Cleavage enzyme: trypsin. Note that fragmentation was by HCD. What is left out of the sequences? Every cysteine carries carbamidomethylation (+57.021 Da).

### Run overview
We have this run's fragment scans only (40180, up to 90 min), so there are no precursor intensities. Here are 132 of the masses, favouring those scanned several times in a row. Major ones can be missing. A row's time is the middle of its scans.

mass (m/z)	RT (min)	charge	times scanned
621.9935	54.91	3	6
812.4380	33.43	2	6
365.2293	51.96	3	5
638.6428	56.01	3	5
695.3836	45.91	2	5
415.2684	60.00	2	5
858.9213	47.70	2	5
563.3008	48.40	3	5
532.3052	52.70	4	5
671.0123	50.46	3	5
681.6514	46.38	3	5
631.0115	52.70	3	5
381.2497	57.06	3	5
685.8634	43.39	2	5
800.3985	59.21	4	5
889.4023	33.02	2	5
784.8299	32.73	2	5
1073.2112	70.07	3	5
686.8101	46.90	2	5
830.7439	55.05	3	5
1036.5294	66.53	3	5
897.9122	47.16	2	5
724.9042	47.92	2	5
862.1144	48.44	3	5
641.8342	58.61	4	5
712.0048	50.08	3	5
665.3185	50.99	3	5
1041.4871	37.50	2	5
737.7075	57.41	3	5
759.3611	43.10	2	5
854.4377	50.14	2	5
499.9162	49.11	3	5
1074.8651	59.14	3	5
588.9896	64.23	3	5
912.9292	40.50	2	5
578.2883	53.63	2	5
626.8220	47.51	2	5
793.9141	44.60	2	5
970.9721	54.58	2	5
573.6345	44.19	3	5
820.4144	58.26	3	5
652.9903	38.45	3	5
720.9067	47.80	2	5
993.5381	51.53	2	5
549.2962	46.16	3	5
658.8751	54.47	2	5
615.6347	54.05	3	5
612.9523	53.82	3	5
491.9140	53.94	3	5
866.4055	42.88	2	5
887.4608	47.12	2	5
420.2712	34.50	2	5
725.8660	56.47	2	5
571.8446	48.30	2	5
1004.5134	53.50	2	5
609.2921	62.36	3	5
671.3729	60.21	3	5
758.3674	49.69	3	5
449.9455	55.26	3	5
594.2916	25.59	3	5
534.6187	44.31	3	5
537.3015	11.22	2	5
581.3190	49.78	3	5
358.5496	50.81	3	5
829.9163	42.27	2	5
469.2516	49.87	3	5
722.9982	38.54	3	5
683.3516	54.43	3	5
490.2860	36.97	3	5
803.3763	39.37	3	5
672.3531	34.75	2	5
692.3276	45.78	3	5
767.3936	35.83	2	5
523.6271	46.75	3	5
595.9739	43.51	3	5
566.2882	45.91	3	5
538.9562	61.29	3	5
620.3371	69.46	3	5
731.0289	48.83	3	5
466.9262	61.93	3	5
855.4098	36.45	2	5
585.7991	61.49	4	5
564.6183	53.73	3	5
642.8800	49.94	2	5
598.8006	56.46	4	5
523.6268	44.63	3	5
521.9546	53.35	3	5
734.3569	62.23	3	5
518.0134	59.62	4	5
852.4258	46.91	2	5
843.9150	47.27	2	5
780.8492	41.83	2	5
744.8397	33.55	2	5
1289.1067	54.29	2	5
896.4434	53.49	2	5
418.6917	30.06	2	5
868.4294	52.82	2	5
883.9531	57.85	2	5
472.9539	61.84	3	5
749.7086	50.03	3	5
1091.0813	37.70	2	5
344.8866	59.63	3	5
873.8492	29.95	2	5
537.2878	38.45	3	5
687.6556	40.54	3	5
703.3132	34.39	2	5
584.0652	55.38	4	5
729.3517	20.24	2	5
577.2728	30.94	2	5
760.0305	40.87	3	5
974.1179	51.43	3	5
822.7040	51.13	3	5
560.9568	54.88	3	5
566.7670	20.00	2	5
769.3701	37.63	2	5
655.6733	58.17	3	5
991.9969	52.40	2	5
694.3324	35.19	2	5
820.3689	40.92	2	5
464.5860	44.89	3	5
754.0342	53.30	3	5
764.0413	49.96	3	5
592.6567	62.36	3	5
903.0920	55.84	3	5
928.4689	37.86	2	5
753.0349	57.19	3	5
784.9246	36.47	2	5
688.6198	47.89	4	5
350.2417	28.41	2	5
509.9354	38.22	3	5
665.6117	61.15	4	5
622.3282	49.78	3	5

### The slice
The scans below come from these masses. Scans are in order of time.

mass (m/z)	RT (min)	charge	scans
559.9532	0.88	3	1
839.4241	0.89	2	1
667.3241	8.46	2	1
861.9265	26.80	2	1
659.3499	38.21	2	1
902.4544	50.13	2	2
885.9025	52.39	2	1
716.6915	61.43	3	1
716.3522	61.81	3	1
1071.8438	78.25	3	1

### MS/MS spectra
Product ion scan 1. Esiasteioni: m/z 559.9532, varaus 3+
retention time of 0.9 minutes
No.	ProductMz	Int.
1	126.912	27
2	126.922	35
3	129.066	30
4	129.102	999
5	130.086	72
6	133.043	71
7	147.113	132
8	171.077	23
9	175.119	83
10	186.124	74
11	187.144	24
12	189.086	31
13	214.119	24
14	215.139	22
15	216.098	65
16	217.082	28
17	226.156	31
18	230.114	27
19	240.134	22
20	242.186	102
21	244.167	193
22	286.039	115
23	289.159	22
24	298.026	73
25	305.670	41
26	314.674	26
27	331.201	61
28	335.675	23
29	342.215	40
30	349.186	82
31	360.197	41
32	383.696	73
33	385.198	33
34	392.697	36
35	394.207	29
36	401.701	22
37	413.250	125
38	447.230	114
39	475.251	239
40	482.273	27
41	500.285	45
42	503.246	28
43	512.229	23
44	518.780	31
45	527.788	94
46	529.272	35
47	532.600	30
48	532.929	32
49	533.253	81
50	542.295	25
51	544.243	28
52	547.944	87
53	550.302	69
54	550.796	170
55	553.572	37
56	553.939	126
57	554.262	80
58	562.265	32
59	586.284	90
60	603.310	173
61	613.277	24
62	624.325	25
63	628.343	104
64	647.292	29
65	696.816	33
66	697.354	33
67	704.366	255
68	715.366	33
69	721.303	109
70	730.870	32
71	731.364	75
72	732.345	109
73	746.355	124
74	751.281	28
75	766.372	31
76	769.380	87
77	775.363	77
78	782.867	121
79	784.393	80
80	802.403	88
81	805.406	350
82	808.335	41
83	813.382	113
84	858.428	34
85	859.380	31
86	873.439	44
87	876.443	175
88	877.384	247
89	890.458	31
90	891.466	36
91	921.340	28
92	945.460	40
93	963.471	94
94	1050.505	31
Marked peaks: 147.11 -> y1+ +K | 244.17 -> y2+ +P | 331.20 -> y3+ +S | 475.25 -> y5+ +GS | 603.31 -> y6+ +Q | 704.37 -> y7+ +T | 805.41 -> y8+ +T | 876.44 -> y9+ +A | 963.47 -> y10+ +S | 1050.51 -> y11+ +S | 342.22 -> b3+ +KNV | 413.25 -> b4+ +A | 500.29 -> b5+ +S | 628.34 -> b6+ +Q | 314.67 -> b6++ | 715.37 -> b7+ +S | 802.40 -> b8+ +S | 401.70 -> b8++ | 873.44 -> b9+ +A | 766.37 -> b16++ | 129.10 -> y1-H2O+ | 130.09 -> y1-NH3+ | 226.16 -> y2-H2O+ | 586.28 -> y6-NH3+ | 394.21 -> y8-H2O++ | 858.43 -> y9-H2O+ | 945.46 -> y10-H2O+ | 482.27 -> b5-H2O+ | 305.67 -> b6-H2O++ | 697.35 -> b7-H2O+ | 349.19 -> b7-H2O++ | 784.39 -> b8-H2O+ | 392.70 -> b8-H2O++ | 529.27 -> b11-H2O++ | 553.94 -> precursor-H2O+++ | 186.12 -> int. NV-CO | 214.12 -> int. NV | 216.10 -> int. SQ | 230.11 -> int. TQ
First choice: KNVASQSSATTQGSSPK (confidence 99%)

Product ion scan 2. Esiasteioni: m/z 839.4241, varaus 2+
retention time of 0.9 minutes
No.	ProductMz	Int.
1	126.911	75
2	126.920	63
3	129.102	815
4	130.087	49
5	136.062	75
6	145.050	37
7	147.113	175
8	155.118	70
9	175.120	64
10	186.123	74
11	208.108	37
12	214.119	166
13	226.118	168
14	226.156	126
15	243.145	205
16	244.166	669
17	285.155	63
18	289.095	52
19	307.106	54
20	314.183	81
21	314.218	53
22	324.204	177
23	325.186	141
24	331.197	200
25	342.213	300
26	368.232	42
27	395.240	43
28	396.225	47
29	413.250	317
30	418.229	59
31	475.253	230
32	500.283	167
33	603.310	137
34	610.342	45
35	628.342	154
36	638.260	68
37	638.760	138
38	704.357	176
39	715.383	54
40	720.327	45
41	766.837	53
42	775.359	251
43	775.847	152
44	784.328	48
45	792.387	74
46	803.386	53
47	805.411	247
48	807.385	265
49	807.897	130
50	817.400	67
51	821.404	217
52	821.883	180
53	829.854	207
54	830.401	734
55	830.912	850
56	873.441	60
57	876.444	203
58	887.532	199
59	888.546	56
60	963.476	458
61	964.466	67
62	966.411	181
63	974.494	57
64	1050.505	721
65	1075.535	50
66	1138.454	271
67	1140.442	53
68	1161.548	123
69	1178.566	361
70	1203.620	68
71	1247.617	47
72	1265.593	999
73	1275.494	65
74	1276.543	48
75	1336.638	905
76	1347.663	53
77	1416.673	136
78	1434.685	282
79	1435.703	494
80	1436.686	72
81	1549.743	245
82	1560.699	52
The same neutral mass as scan 1, at another charge and at about the same time. Shared peaks include scan 1's y3+, y5+, y6+, y7+, y8+, y9+, y10+ and y11+.
Marked peaks: 147.11 -> y1+ +K | 244.17 -> y2+ +P | 331.20 -> y3+ +S | 418.23 -> y4+ +S | 475.25 -> y5+ +G | 603.31 -> y6+ +Q | 704.36 -> y7+ +T | 805.41 -> y8+ +T | 876.44 -> y9+ +A | 963.48 -> y10+ +S | 1050.51 -> y11+ +S | 1178.57 -> y12+ +Q | 1265.59 -> y13+ +S | 1336.64 -> y14+ +A | 1435.70 -> y15+ +V | 1549.74 -> y16+ +N | 243.15 -> b2+ +KN | 342.21 -> b3+ +V | 413.25 -> b4+ +A | 500.28 -> b5+ +S | 628.34 -> b6+ +Q | 715.38 -> b7+ +S | 873.44 -> b9+ +SA | 974.49 -> b10+ +T | 1075.54 -> b11+ +T | 1347.66 -> b14+ +QGS | 1434.69 -> b15+ +S | 129.10 -> y1-H2O+ | 130.09 -> y1-NH3+ | 226.16 -> y2-H2O+ | 1161.55 -> y12-NH3+ | 226.12 -> b2-NH3+ | 324.20 -> b3-H2O+ | 325.19 -> b3-NH3+ | 395.24 -> b4-H2O+ | 396.23 -> b4-NH3+ | 1416.67 -> b15-H2O+ | 314.22 -> a3+ | 830.91 -> precursor-NH3++ | 186.12 -> int. NV-CO | 214.12 -> int. NV | 285.16 -> int. NVA
First choice: KNVASQSSATTQGSSPK (confidence 99%)

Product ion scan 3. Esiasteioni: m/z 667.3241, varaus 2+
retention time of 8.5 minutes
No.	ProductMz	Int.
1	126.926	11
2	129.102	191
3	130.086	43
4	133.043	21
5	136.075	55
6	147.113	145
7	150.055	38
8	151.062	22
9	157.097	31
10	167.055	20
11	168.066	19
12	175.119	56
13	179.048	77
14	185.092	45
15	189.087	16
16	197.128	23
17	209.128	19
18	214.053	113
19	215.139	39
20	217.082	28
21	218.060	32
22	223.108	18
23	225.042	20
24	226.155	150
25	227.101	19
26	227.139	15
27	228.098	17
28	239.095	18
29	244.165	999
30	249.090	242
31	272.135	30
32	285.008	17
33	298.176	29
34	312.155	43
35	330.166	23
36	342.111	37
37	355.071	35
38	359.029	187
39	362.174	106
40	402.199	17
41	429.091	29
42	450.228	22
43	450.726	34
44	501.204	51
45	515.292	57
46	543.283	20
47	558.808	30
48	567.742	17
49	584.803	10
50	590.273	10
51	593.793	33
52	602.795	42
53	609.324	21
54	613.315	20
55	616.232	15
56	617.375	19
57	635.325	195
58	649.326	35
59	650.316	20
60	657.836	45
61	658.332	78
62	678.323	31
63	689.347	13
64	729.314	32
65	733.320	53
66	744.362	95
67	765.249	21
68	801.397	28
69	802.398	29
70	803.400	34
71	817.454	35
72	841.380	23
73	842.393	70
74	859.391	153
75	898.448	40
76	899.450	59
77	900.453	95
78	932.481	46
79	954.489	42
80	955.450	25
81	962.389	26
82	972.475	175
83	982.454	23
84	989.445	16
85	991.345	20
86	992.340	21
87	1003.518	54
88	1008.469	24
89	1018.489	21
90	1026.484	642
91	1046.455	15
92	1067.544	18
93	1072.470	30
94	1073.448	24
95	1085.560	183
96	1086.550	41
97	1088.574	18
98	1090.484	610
Marked peaks: 147.11 -> y1+ +K | 244.17 -> y2+ +P | 515.29 -> y4+ +RD | 744.36 -> y6+ +ND | 859.39 -> y7+ +D | 972.48 -> y8+ +I | 1085.56 -> y9+ +I | 543.28 -> y9++ | 249.09 -> b2+ +TM[Oxidation] | 362.17 -> b3+ +I | 1090.48 -> b9+ | 129.10 -> y1-H2O+ | 130.09 -> y1-NH3+ | 226.16 -> y2-H2O+ | 227.14 -> y2-NH3+ | 841.38 -> y7-H2O+ | 955.45 -> y8-NH3+ | 1067.54 -> y9-H2O+ | 185.09 -> b2-CH4SO+ | 298.18 -> b3-CH4SO+ | 1026.48 -> b9-CH4SO+ | 1072.47 -> b9-H2O+ | 1073.45 -> b9-NH3+ | 635.33 -> precursor-CH4SO++ | 272.14 -> int. DR | 501.20 -> int. DNDR
First choice: TM[Oxidation]IIDNDRDPK (confidence 99%)

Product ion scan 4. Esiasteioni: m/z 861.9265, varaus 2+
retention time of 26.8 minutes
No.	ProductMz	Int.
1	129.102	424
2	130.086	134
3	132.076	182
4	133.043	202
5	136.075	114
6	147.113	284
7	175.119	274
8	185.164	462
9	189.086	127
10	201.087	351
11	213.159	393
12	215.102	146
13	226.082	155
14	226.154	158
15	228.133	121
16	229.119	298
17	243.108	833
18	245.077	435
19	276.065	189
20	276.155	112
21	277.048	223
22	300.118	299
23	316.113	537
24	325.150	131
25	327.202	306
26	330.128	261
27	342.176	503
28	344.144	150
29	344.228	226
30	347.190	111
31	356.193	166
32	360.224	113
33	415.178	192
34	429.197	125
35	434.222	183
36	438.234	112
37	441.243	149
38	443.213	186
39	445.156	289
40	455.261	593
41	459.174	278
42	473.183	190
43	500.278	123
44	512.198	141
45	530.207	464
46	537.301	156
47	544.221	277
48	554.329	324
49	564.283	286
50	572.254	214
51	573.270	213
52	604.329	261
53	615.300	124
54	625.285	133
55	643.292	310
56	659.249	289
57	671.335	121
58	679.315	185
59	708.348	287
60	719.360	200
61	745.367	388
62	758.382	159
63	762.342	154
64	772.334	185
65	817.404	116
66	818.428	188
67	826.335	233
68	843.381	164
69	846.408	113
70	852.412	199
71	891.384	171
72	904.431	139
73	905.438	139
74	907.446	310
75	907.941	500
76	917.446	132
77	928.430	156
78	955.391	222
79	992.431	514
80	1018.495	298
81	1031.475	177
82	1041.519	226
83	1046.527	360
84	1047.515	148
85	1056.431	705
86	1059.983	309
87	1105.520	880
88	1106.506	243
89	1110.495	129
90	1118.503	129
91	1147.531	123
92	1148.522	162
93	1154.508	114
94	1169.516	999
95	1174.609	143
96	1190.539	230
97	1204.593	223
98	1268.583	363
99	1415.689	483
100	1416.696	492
Marked peaks: 147.11 -> y1+ +K | 360.22 -> y3+ +NV | 564.28 -> y5+ +GM[Oxidation] | 679.32 -> y6+ +D | 826.34 -> y7+ +M[Oxidation] | 955.39 -> y8+ +E | 1056.43 -> y9+ +T | 1169.52 -> y10+ +L | 1268.58 -> y11+ +V | 213.16 -> b2+ +VI | 327.20 -> b3+ +N | 455.26 -> b4+ +Q | 554.33 -> b5+ +V | 129.10 -> y1-H2O+ | 130.09 -> y1-NH3+ | 762.34 -> y7-CH4SO+ | 891.38 -> y8-CH4SO+ | 992.43 -> y9-CH4SO+ | 1105.52 -> y10-CH4SO+ | 1204.59 -> y11-CH4SO+ | 438.23 -> b4-NH3+ | 537.30 -> b5-NH3+ | 185.16 -> a2+ | 342.18 -> int. NQV | 356.19 -> int. INQ
First choice: VINQVLTEM[Oxidation]DGM[Oxidation]NVK (confidence 99%)

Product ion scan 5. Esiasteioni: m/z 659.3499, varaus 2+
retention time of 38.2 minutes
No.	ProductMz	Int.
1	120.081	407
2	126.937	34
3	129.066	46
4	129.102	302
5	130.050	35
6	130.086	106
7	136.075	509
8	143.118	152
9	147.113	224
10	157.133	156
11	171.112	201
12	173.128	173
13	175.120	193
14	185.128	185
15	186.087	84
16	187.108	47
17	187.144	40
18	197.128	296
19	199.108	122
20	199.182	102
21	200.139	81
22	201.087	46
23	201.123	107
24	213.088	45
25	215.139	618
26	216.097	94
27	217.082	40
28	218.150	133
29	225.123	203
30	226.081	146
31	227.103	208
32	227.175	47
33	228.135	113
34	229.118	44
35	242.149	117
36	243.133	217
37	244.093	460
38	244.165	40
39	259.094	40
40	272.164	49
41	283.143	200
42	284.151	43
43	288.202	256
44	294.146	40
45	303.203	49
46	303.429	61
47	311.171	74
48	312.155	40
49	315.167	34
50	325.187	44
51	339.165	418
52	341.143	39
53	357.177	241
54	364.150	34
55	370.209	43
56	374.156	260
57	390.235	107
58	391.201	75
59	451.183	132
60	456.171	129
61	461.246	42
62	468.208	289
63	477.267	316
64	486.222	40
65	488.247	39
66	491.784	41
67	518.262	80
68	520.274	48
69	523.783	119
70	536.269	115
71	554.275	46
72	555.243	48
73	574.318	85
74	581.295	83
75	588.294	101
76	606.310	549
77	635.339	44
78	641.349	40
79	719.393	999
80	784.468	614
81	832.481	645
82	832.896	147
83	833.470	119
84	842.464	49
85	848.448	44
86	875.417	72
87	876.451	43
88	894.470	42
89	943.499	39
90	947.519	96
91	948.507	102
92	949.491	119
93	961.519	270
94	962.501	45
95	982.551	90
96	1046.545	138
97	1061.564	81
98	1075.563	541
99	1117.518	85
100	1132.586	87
Marked peaks: 147.11 -> y1+ +K | 303.20 -> y3+ +GV | 390.24 -> y4+ +S | 477.27 -> y5+ +S | 606.31 -> y6+ +E | 719.39 -> y7+ +L | 832.48 -> y8+ +L | 961.52 -> y9+ +E | 1075.56 -> y10+ +N | 243.13 -> b2+ +EL | 357.18 -> b3+ +N | 486.22 -> b4+ +E | 129.10 -> y1-H2O+ | 130.09 -> y1-NH3+ | 588.29 -> y6-H2O+ | 225.12 -> b2-H2O+ | 339.17 -> b3-H2O+ | 468.21 -> b4-H2O+ | 581.30 -> b5-H2O+ | 215.14 -> a2+
First choice: ELNELLESSGVK (confidence 99%)

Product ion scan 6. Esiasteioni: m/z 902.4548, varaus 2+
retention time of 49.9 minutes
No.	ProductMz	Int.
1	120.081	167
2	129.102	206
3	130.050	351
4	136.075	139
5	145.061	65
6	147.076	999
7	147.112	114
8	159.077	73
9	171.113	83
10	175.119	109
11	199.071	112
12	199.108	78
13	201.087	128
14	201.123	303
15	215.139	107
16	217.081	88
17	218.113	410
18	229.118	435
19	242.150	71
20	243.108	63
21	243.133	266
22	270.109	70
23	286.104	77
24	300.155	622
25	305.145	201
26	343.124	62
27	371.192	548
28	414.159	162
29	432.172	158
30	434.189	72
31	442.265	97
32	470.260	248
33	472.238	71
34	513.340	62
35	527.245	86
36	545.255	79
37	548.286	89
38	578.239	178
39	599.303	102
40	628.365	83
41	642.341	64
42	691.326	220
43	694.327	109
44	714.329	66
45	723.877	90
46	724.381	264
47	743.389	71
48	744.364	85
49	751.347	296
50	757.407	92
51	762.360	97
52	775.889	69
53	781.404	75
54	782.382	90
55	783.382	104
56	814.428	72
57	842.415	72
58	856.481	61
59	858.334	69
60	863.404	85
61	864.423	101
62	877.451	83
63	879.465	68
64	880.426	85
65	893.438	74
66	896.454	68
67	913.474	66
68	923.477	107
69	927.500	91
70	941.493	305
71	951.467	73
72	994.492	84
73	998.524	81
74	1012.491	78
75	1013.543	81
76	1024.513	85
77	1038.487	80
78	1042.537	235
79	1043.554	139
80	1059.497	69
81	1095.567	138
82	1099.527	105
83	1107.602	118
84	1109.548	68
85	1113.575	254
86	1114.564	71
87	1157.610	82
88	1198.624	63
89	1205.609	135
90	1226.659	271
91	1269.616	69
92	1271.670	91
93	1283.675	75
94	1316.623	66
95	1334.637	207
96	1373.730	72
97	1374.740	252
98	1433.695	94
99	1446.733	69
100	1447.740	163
Marked peaks: 147.08 -> y1+ +Q | 218.11 -> y2+ +A | 305.15 -> y3+ +S | 434.19 -> y4+ +E | 578.24 -> y6+ +GS | 691.33 -> y7+ +L | 762.36 -> y8+ +A | 863.40 -> y9+ +T | 1205.61 -> y12+ +DKV | 1334.64 -> y13+ +E | 1433.70 -> y14+ +V | 229.12 -> b2+ +DL | 300.16 -> b3+ +A | 371.19 -> b4+ +A | 470.26 -> b5+ +V | 599.30 -> b6+ +E | 714.33 -> b7+ +D | 842.42 -> b8+ +K | 941.49 -> b9+ +V | 1042.54 -> b10+ +T | 1113.58 -> b11+ +A | 1226.66 -> b12+ +L | 1283.68 -> b13+ +G | 642.34 -> b13++ | 130.05 -> y1-NH3+ | 201.09 -> y2-NH3+ | 1316.62 -> y13-H2O+ | 923.48 -> b9-H2O+ | 1095.57 -> b11-H2O+ | 548.29 -> b11-H2O++ | 201.12 -> a2+ | 442.27 -> a5+ | 814.43 -> a8+ | 893.44 -> precursor-H2O++ | 145.06 -> int. GS | 159.08 -> int. SA | 171.11 -> int. AV | 199.07 -> int. SE-H2O | 217.08 -> int. SE | 242.15 -> int. AAV | 472.24 -> int. VEDK
First choice: DLAAVEDKVTALGSESAQ (confidence 99%)

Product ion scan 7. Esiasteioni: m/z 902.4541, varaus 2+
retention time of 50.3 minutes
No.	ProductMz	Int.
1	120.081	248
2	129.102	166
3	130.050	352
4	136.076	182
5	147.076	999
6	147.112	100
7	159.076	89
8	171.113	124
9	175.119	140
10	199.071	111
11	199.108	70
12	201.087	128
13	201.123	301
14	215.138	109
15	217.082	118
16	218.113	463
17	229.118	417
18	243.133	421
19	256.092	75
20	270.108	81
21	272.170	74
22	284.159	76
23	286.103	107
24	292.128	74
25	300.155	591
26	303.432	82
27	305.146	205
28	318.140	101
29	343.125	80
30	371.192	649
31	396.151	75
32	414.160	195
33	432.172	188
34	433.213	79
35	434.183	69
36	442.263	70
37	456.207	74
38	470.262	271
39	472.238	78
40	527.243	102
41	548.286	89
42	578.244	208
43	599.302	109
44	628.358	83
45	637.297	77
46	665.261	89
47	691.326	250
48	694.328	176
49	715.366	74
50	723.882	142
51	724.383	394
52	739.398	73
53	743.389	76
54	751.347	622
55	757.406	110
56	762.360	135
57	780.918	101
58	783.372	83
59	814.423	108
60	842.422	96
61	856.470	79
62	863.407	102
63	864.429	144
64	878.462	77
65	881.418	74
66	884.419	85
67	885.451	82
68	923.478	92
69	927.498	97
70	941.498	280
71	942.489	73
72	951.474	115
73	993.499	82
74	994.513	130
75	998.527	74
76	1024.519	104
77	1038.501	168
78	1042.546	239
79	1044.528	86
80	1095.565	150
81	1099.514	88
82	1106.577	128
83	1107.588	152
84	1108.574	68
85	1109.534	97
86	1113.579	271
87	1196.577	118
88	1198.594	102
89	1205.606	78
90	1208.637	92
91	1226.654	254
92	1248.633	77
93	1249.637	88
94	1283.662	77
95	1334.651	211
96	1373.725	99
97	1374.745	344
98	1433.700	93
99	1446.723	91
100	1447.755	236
Same precursor as scan 6 and at about the same time. Recurring here: that scan's y4+, y6+, y7+, y8+, y9+, y12+, y13+ and y14+.
Marked peaks: 147.08 -> y1+ +Q | 218.11 -> y2+ +A | 305.15 -> y3+ +S | 434.18 -> y4+ +E | 578.24 -> y6+ +GS | 691.33 -> y7+ +L | 762.36 -> y8+ +A | 863.41 -> y9+ +T | 1205.61 -> y12+ +DKV | 1334.65 -> y13+ +E | 1433.70 -> y14+ +V | 229.12 -> b2+ +DL | 300.16 -> b3+ +A | 371.19 -> b4+ +A | 470.26 -> b5+ +V | 599.30 -> b6+ +E | 842.42 -> b8+ +DK | 941.50 -> b9+ +V | 1042.55 -> b10+ +T | 1113.58 -> b11+ +A | 1226.65 -> b12+ +L | 1283.66 -> b13+ +G | 130.05 -> y1-NH3+ | 201.09 -> y2-NH3+ | 923.48 -> b9-H2O+ | 1024.52 -> b10-H2O+ | 1095.57 -> b11-H2O+ | 548.29 -> b11-H2O++ | 1208.64 -> b12-H2O+ | 201.12 -> a2+ | 442.26 -> a5+ | 159.08 -> int. SA | 171.11 -> int. AV | 199.07 -> int. SE-H2O | 217.08 -> int. SE | 472.24 -> int. VEDK
First choice: DLAAVEDKVTALGSESAQ (confidence 99%)

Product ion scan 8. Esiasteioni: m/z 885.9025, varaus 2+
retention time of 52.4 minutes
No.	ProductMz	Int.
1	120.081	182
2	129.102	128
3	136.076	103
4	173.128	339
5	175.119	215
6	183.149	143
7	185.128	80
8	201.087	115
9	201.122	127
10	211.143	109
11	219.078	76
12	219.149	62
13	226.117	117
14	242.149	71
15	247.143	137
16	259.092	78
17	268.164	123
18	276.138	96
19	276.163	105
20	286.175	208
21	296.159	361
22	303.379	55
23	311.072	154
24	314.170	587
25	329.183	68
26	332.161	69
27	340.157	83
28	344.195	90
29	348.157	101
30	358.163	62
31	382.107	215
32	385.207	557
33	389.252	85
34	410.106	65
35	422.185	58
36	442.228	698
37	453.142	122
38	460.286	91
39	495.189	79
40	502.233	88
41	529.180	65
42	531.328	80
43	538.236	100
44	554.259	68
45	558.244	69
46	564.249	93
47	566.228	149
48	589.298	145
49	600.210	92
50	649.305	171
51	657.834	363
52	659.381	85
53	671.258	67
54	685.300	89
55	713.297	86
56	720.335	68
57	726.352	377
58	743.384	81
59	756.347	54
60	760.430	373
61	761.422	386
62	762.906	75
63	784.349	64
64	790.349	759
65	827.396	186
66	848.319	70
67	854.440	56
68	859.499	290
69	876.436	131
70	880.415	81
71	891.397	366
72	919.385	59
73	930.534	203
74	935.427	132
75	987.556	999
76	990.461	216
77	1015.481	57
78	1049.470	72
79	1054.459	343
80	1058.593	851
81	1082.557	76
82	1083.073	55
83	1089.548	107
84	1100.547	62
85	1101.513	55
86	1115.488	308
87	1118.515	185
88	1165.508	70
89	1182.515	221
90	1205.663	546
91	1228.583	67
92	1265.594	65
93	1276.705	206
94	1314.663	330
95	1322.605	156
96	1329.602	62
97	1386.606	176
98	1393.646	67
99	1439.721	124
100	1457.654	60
Marked peaks: 175.12 -> y1+ +R | 564.25 -> y4+ +NM[Oxidation]Q | 790.35 -> y6+ +PE | 891.40 -> y7+ +T | 1054.46 -> y8+ +Y | 1182.52 -> y9+ +Q | 1386.61 -> y11+ +GF | 1457.65 -> y12+ +A | 201.09 -> b2+ +[Acetyl]-AS | 314.17 -> b3+ +L | 385.21 -> b4+ +A | 442.23 -> b5+ +G | 589.30 -> b6+ +F | 880.42 -> b8+ +QY | 726.35 -> y6-CH4SO+ | 827.40 -> y7-CH4SO+ | 990.46 -> y8-CH4SO+ | 1118.52 -> y9-CH4SO+ | 1265.59 -> y10-CH4SO+ | 1322.61 -> y11-CH4SO+ | 685.30 -> y11-NH3++ | 1393.65 -> y12-CH4SO+ | 296.16 -> b3-H2O+ | 286.18 -> a3+ | 242.15 -> int. LAG | 329.18 -> int. SLAG | 120.08 -> imm. F | 136.08 -> imm. Y
First choice: [Acetyl]-ASLAGFQYTPENM[Oxidation]QR (confidence 45%) or [Acetyl]-ASIAGFQYTPENM[Oxidation]QR (confidence 45%)

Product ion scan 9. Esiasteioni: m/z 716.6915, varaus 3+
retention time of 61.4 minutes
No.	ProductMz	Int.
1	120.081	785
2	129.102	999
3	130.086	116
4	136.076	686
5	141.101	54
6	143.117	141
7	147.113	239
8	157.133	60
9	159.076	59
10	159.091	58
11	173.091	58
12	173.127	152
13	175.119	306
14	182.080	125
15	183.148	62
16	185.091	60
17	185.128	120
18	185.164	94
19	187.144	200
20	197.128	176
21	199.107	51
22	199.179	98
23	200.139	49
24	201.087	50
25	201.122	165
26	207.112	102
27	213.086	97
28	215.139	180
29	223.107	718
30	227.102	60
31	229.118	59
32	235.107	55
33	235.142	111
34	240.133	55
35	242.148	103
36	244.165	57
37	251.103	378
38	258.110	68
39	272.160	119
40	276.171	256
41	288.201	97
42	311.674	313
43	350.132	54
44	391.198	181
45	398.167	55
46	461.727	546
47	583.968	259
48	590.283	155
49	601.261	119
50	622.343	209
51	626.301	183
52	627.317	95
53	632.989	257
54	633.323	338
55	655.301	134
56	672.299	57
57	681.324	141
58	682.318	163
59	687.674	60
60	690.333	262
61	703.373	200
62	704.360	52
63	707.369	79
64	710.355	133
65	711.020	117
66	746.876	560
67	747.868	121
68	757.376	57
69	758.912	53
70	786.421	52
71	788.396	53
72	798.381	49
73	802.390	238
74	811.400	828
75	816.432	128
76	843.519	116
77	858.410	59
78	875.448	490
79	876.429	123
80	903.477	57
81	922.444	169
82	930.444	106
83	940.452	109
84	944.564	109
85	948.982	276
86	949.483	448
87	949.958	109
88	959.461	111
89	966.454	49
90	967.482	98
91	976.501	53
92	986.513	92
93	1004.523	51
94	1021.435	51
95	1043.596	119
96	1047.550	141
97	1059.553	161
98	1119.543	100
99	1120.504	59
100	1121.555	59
Marked peaks: 175.12 -> y1+ +R | 622.34 -> y5+ | 311.67 -> y5++ | 922.44 -> y9+ | 461.73 -> y9++ | 626.30 -> y12++ +TLD | 690.33 -> y13++ +Q | 746.88 -> y14++ +L | 811.40 -> y15++ +E | 875.45 -> y16++ +K | 583.97 -> y16+++ | 948.98 -> y17++ +F | 632.99 -> y17+++ | 251.10 -> b2+ +SY | 398.17 -> b3+ +F | 655.30 -> b5+ +KE | 681.32 -> y13-H2O++ | 802.39 -> y15-H2O++ | 940.45 -> y17-NH3++ | 223.11 -> a2+ | 627.32 -> a5+ | 710.36 -> precursor-H2O+++ | 187.14 -> int. TL-CO | 197.13 -> int. TL-H2O | 201.12 -> int. LD-CO | 215.14 -> int. TL | 229.12 -> int. LD | 242.15 -> int. LQ | 276.17 -> int. FK | 120.08 -> imm. F | 136.08 -> imm. Y | 633.32 -> y17+++ isotope | 949.48 -> y17++ isotope
First choice: SYFKELQTLDGGADSGFRR via the M+1 peak (confidence 99%)

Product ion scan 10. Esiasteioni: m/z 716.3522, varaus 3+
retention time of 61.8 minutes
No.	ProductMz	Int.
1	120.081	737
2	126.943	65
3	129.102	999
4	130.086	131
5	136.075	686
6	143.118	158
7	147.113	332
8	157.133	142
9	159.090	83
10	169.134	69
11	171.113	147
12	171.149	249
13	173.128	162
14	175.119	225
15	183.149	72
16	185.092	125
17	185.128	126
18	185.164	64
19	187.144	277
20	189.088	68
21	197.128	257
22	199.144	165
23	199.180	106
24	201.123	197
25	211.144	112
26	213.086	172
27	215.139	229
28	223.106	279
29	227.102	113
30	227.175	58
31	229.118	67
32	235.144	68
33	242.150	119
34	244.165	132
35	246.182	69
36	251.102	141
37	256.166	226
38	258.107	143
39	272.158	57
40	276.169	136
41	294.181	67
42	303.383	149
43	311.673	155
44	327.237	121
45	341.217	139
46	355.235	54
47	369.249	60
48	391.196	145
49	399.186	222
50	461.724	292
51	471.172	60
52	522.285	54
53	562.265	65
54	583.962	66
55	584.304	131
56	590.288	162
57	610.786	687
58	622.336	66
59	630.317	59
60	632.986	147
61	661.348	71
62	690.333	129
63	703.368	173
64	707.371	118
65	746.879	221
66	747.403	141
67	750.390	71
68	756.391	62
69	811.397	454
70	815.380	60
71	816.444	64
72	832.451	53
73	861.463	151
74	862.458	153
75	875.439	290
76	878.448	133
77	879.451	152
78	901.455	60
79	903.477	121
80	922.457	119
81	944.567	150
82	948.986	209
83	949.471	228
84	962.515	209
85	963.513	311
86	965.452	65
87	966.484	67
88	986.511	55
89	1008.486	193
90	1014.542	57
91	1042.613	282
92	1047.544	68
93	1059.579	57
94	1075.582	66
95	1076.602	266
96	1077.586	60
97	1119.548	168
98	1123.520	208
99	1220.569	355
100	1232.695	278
Marked peaks: 175.12 -> y1+ +R | 622.34 -> y5+ | 311.67 -> y5++ | 922.46 -> y9+ | 461.72 -> y9++ | 690.33 -> y13++ | 746.88 -> y14++ +L | 811.40 -> y15++ +E | 875.44 -> y16++ +K | 583.96 -> y16+++ | 948.99 -> y17++ +F | 632.99 -> y17+++ | 251.10 -> b2+ +SY | 750.39 -> b6-H2O+ | 878.45 -> b7-H2O+ | 223.11 -> a2+ | 120.08 -> imm. F | 136.08 -> imm. Y
First choice: SYFKELQTLDGGADSGFRR (confidence 90%)

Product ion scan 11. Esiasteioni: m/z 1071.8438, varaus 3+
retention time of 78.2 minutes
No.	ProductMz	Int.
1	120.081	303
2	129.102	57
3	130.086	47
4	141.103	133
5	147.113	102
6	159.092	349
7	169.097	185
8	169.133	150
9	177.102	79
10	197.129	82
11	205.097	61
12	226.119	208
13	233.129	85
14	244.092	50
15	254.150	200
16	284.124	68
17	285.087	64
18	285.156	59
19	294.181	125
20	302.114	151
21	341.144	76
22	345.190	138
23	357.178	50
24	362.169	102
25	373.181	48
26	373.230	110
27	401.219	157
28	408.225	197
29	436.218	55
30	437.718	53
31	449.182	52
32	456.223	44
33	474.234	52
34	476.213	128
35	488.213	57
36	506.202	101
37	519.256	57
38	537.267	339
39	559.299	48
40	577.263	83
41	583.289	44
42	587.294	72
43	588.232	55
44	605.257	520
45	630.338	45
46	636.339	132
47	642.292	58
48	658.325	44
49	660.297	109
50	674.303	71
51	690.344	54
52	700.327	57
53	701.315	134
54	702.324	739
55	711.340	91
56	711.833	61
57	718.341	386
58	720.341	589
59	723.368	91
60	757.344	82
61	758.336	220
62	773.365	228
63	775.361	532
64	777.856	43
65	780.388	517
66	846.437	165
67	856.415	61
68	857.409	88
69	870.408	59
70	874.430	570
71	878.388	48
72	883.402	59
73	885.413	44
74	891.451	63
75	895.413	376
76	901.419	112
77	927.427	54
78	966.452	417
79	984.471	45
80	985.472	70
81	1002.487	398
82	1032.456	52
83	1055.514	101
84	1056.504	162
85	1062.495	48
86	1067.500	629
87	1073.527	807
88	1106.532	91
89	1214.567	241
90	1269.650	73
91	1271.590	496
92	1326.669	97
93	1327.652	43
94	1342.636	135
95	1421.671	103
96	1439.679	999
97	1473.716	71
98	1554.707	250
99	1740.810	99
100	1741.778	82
Marked peaks: 147.11 -> y1+ +K | 294.18 -> y2+ +F | 408.23 -> y3+ +N | 537.27 -> y4+ +E | 636.34 -> y5+ +V | 723.37 -> y6+ +S | 780.39 -> y7+ +G | 895.41 -> y8+ +D | 966.45 -> y9+ +A | 1067.50 -> y10+ +T | 1214.57 -> y11+ +F | 1271.59 -> y12+ +G | 1342.64 -> y13+ +A | 1439.68 -> y14+ +P | 720.34 -> y14++ | 1554.71 -> y15+ +D | 777.86 -> y15++ | 362.17 -> b3+ +AFE[Methyl] | 476.21 -> b4+ +N | 605.26 -> b5+ +E | 718.34 -> b6+ +L | 775.36 -> b7+ +G | 874.43 -> b8+ +V | 1002.49 -> b9+ +Q | 1073.53 -> b10+ +A | 1269.65 -> b12+ +PV | 1326.67 -> b13+ +G | 129.10 -> y1-H2O+ | 130.09 -> y1-NH3+ | 519.26 -> y4-H2O+ | 878.39 -> y8-NH3+ | 1421.67 -> y14-H2O+ | 711.34 -> y14-H2O++ | 711.83 -> y14-NH3++ | 1062.50 -> y20-NH3++ | 588.23 -> b5-NH3+ | 700.33 -> b6-H2O+ | 701.32 -> b6-NH3+ | 758.34 -> b7-NH3+ | 856.42 -> b8-H2O+ | 857.41 -> b8-NH3+ | 984.47 -> b9-H2O+ | 1055.51 -> b10-H2O+ | 1056.50 -> b10-NH3+ | 577.26 -> a5+ | 690.34 -> a6+ | 846.44 -> a8+ | 141.10 -> int. AP-CO | 169.10 -> int. AP | 169.13 -> int. PV-CO | 177.10 -> int. GF-CO | 197.13 -> int. PV | 205.10 -> int. GF | 226.12 -> int. PAG | 244.09 -> int. NE | 254.15 -> int. PVG | 284.12 -> int. DPA | 285.16 -> int. GVQ | 302.11 -> int. WD | 341.14 -> int. DPAG | 357.18 -> int. NEL | 401.22 -> int. PVGF | 449.18 -> int. FWD | 474.23 -> int. PAGFT | 506.20 -> int. GFWD | 587.29 -> int. PVGFW | 702.32 -> int. PVGFWD | 120.08 -> imm. F | 159.09 -> imm. W
First choice: AFE[Methyl]NELGVQAPVGFWDPAGFTADGSVENFK (confidence 70%) or another sequence or form (confidence 30%)

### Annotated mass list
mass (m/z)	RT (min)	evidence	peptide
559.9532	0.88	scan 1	KNVASQSSATTQGSSPK
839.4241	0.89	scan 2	KNVASQSSATTQGSSPK
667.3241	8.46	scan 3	TM[Oxidation]IIDNDRDPK
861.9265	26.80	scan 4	VINQVLTEM[Oxidation]DGM[Oxidation]NVK
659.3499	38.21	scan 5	ELNELLESSGVK
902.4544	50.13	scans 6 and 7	DLAAVEDKVTALGSESAQ
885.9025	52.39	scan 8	[Acetyl]-ASLAGFQYTPENM[Oxidation]QR (I or L uncertain)
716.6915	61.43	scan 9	SYFKELQTLDGGADSGFRR via the M+1 peak
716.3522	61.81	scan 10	SYFKELQTLDGGADSGFRR
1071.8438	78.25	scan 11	AFE[Methyl]NELGVQAPVGFWDPAGFTADGSVENFK (uncertain)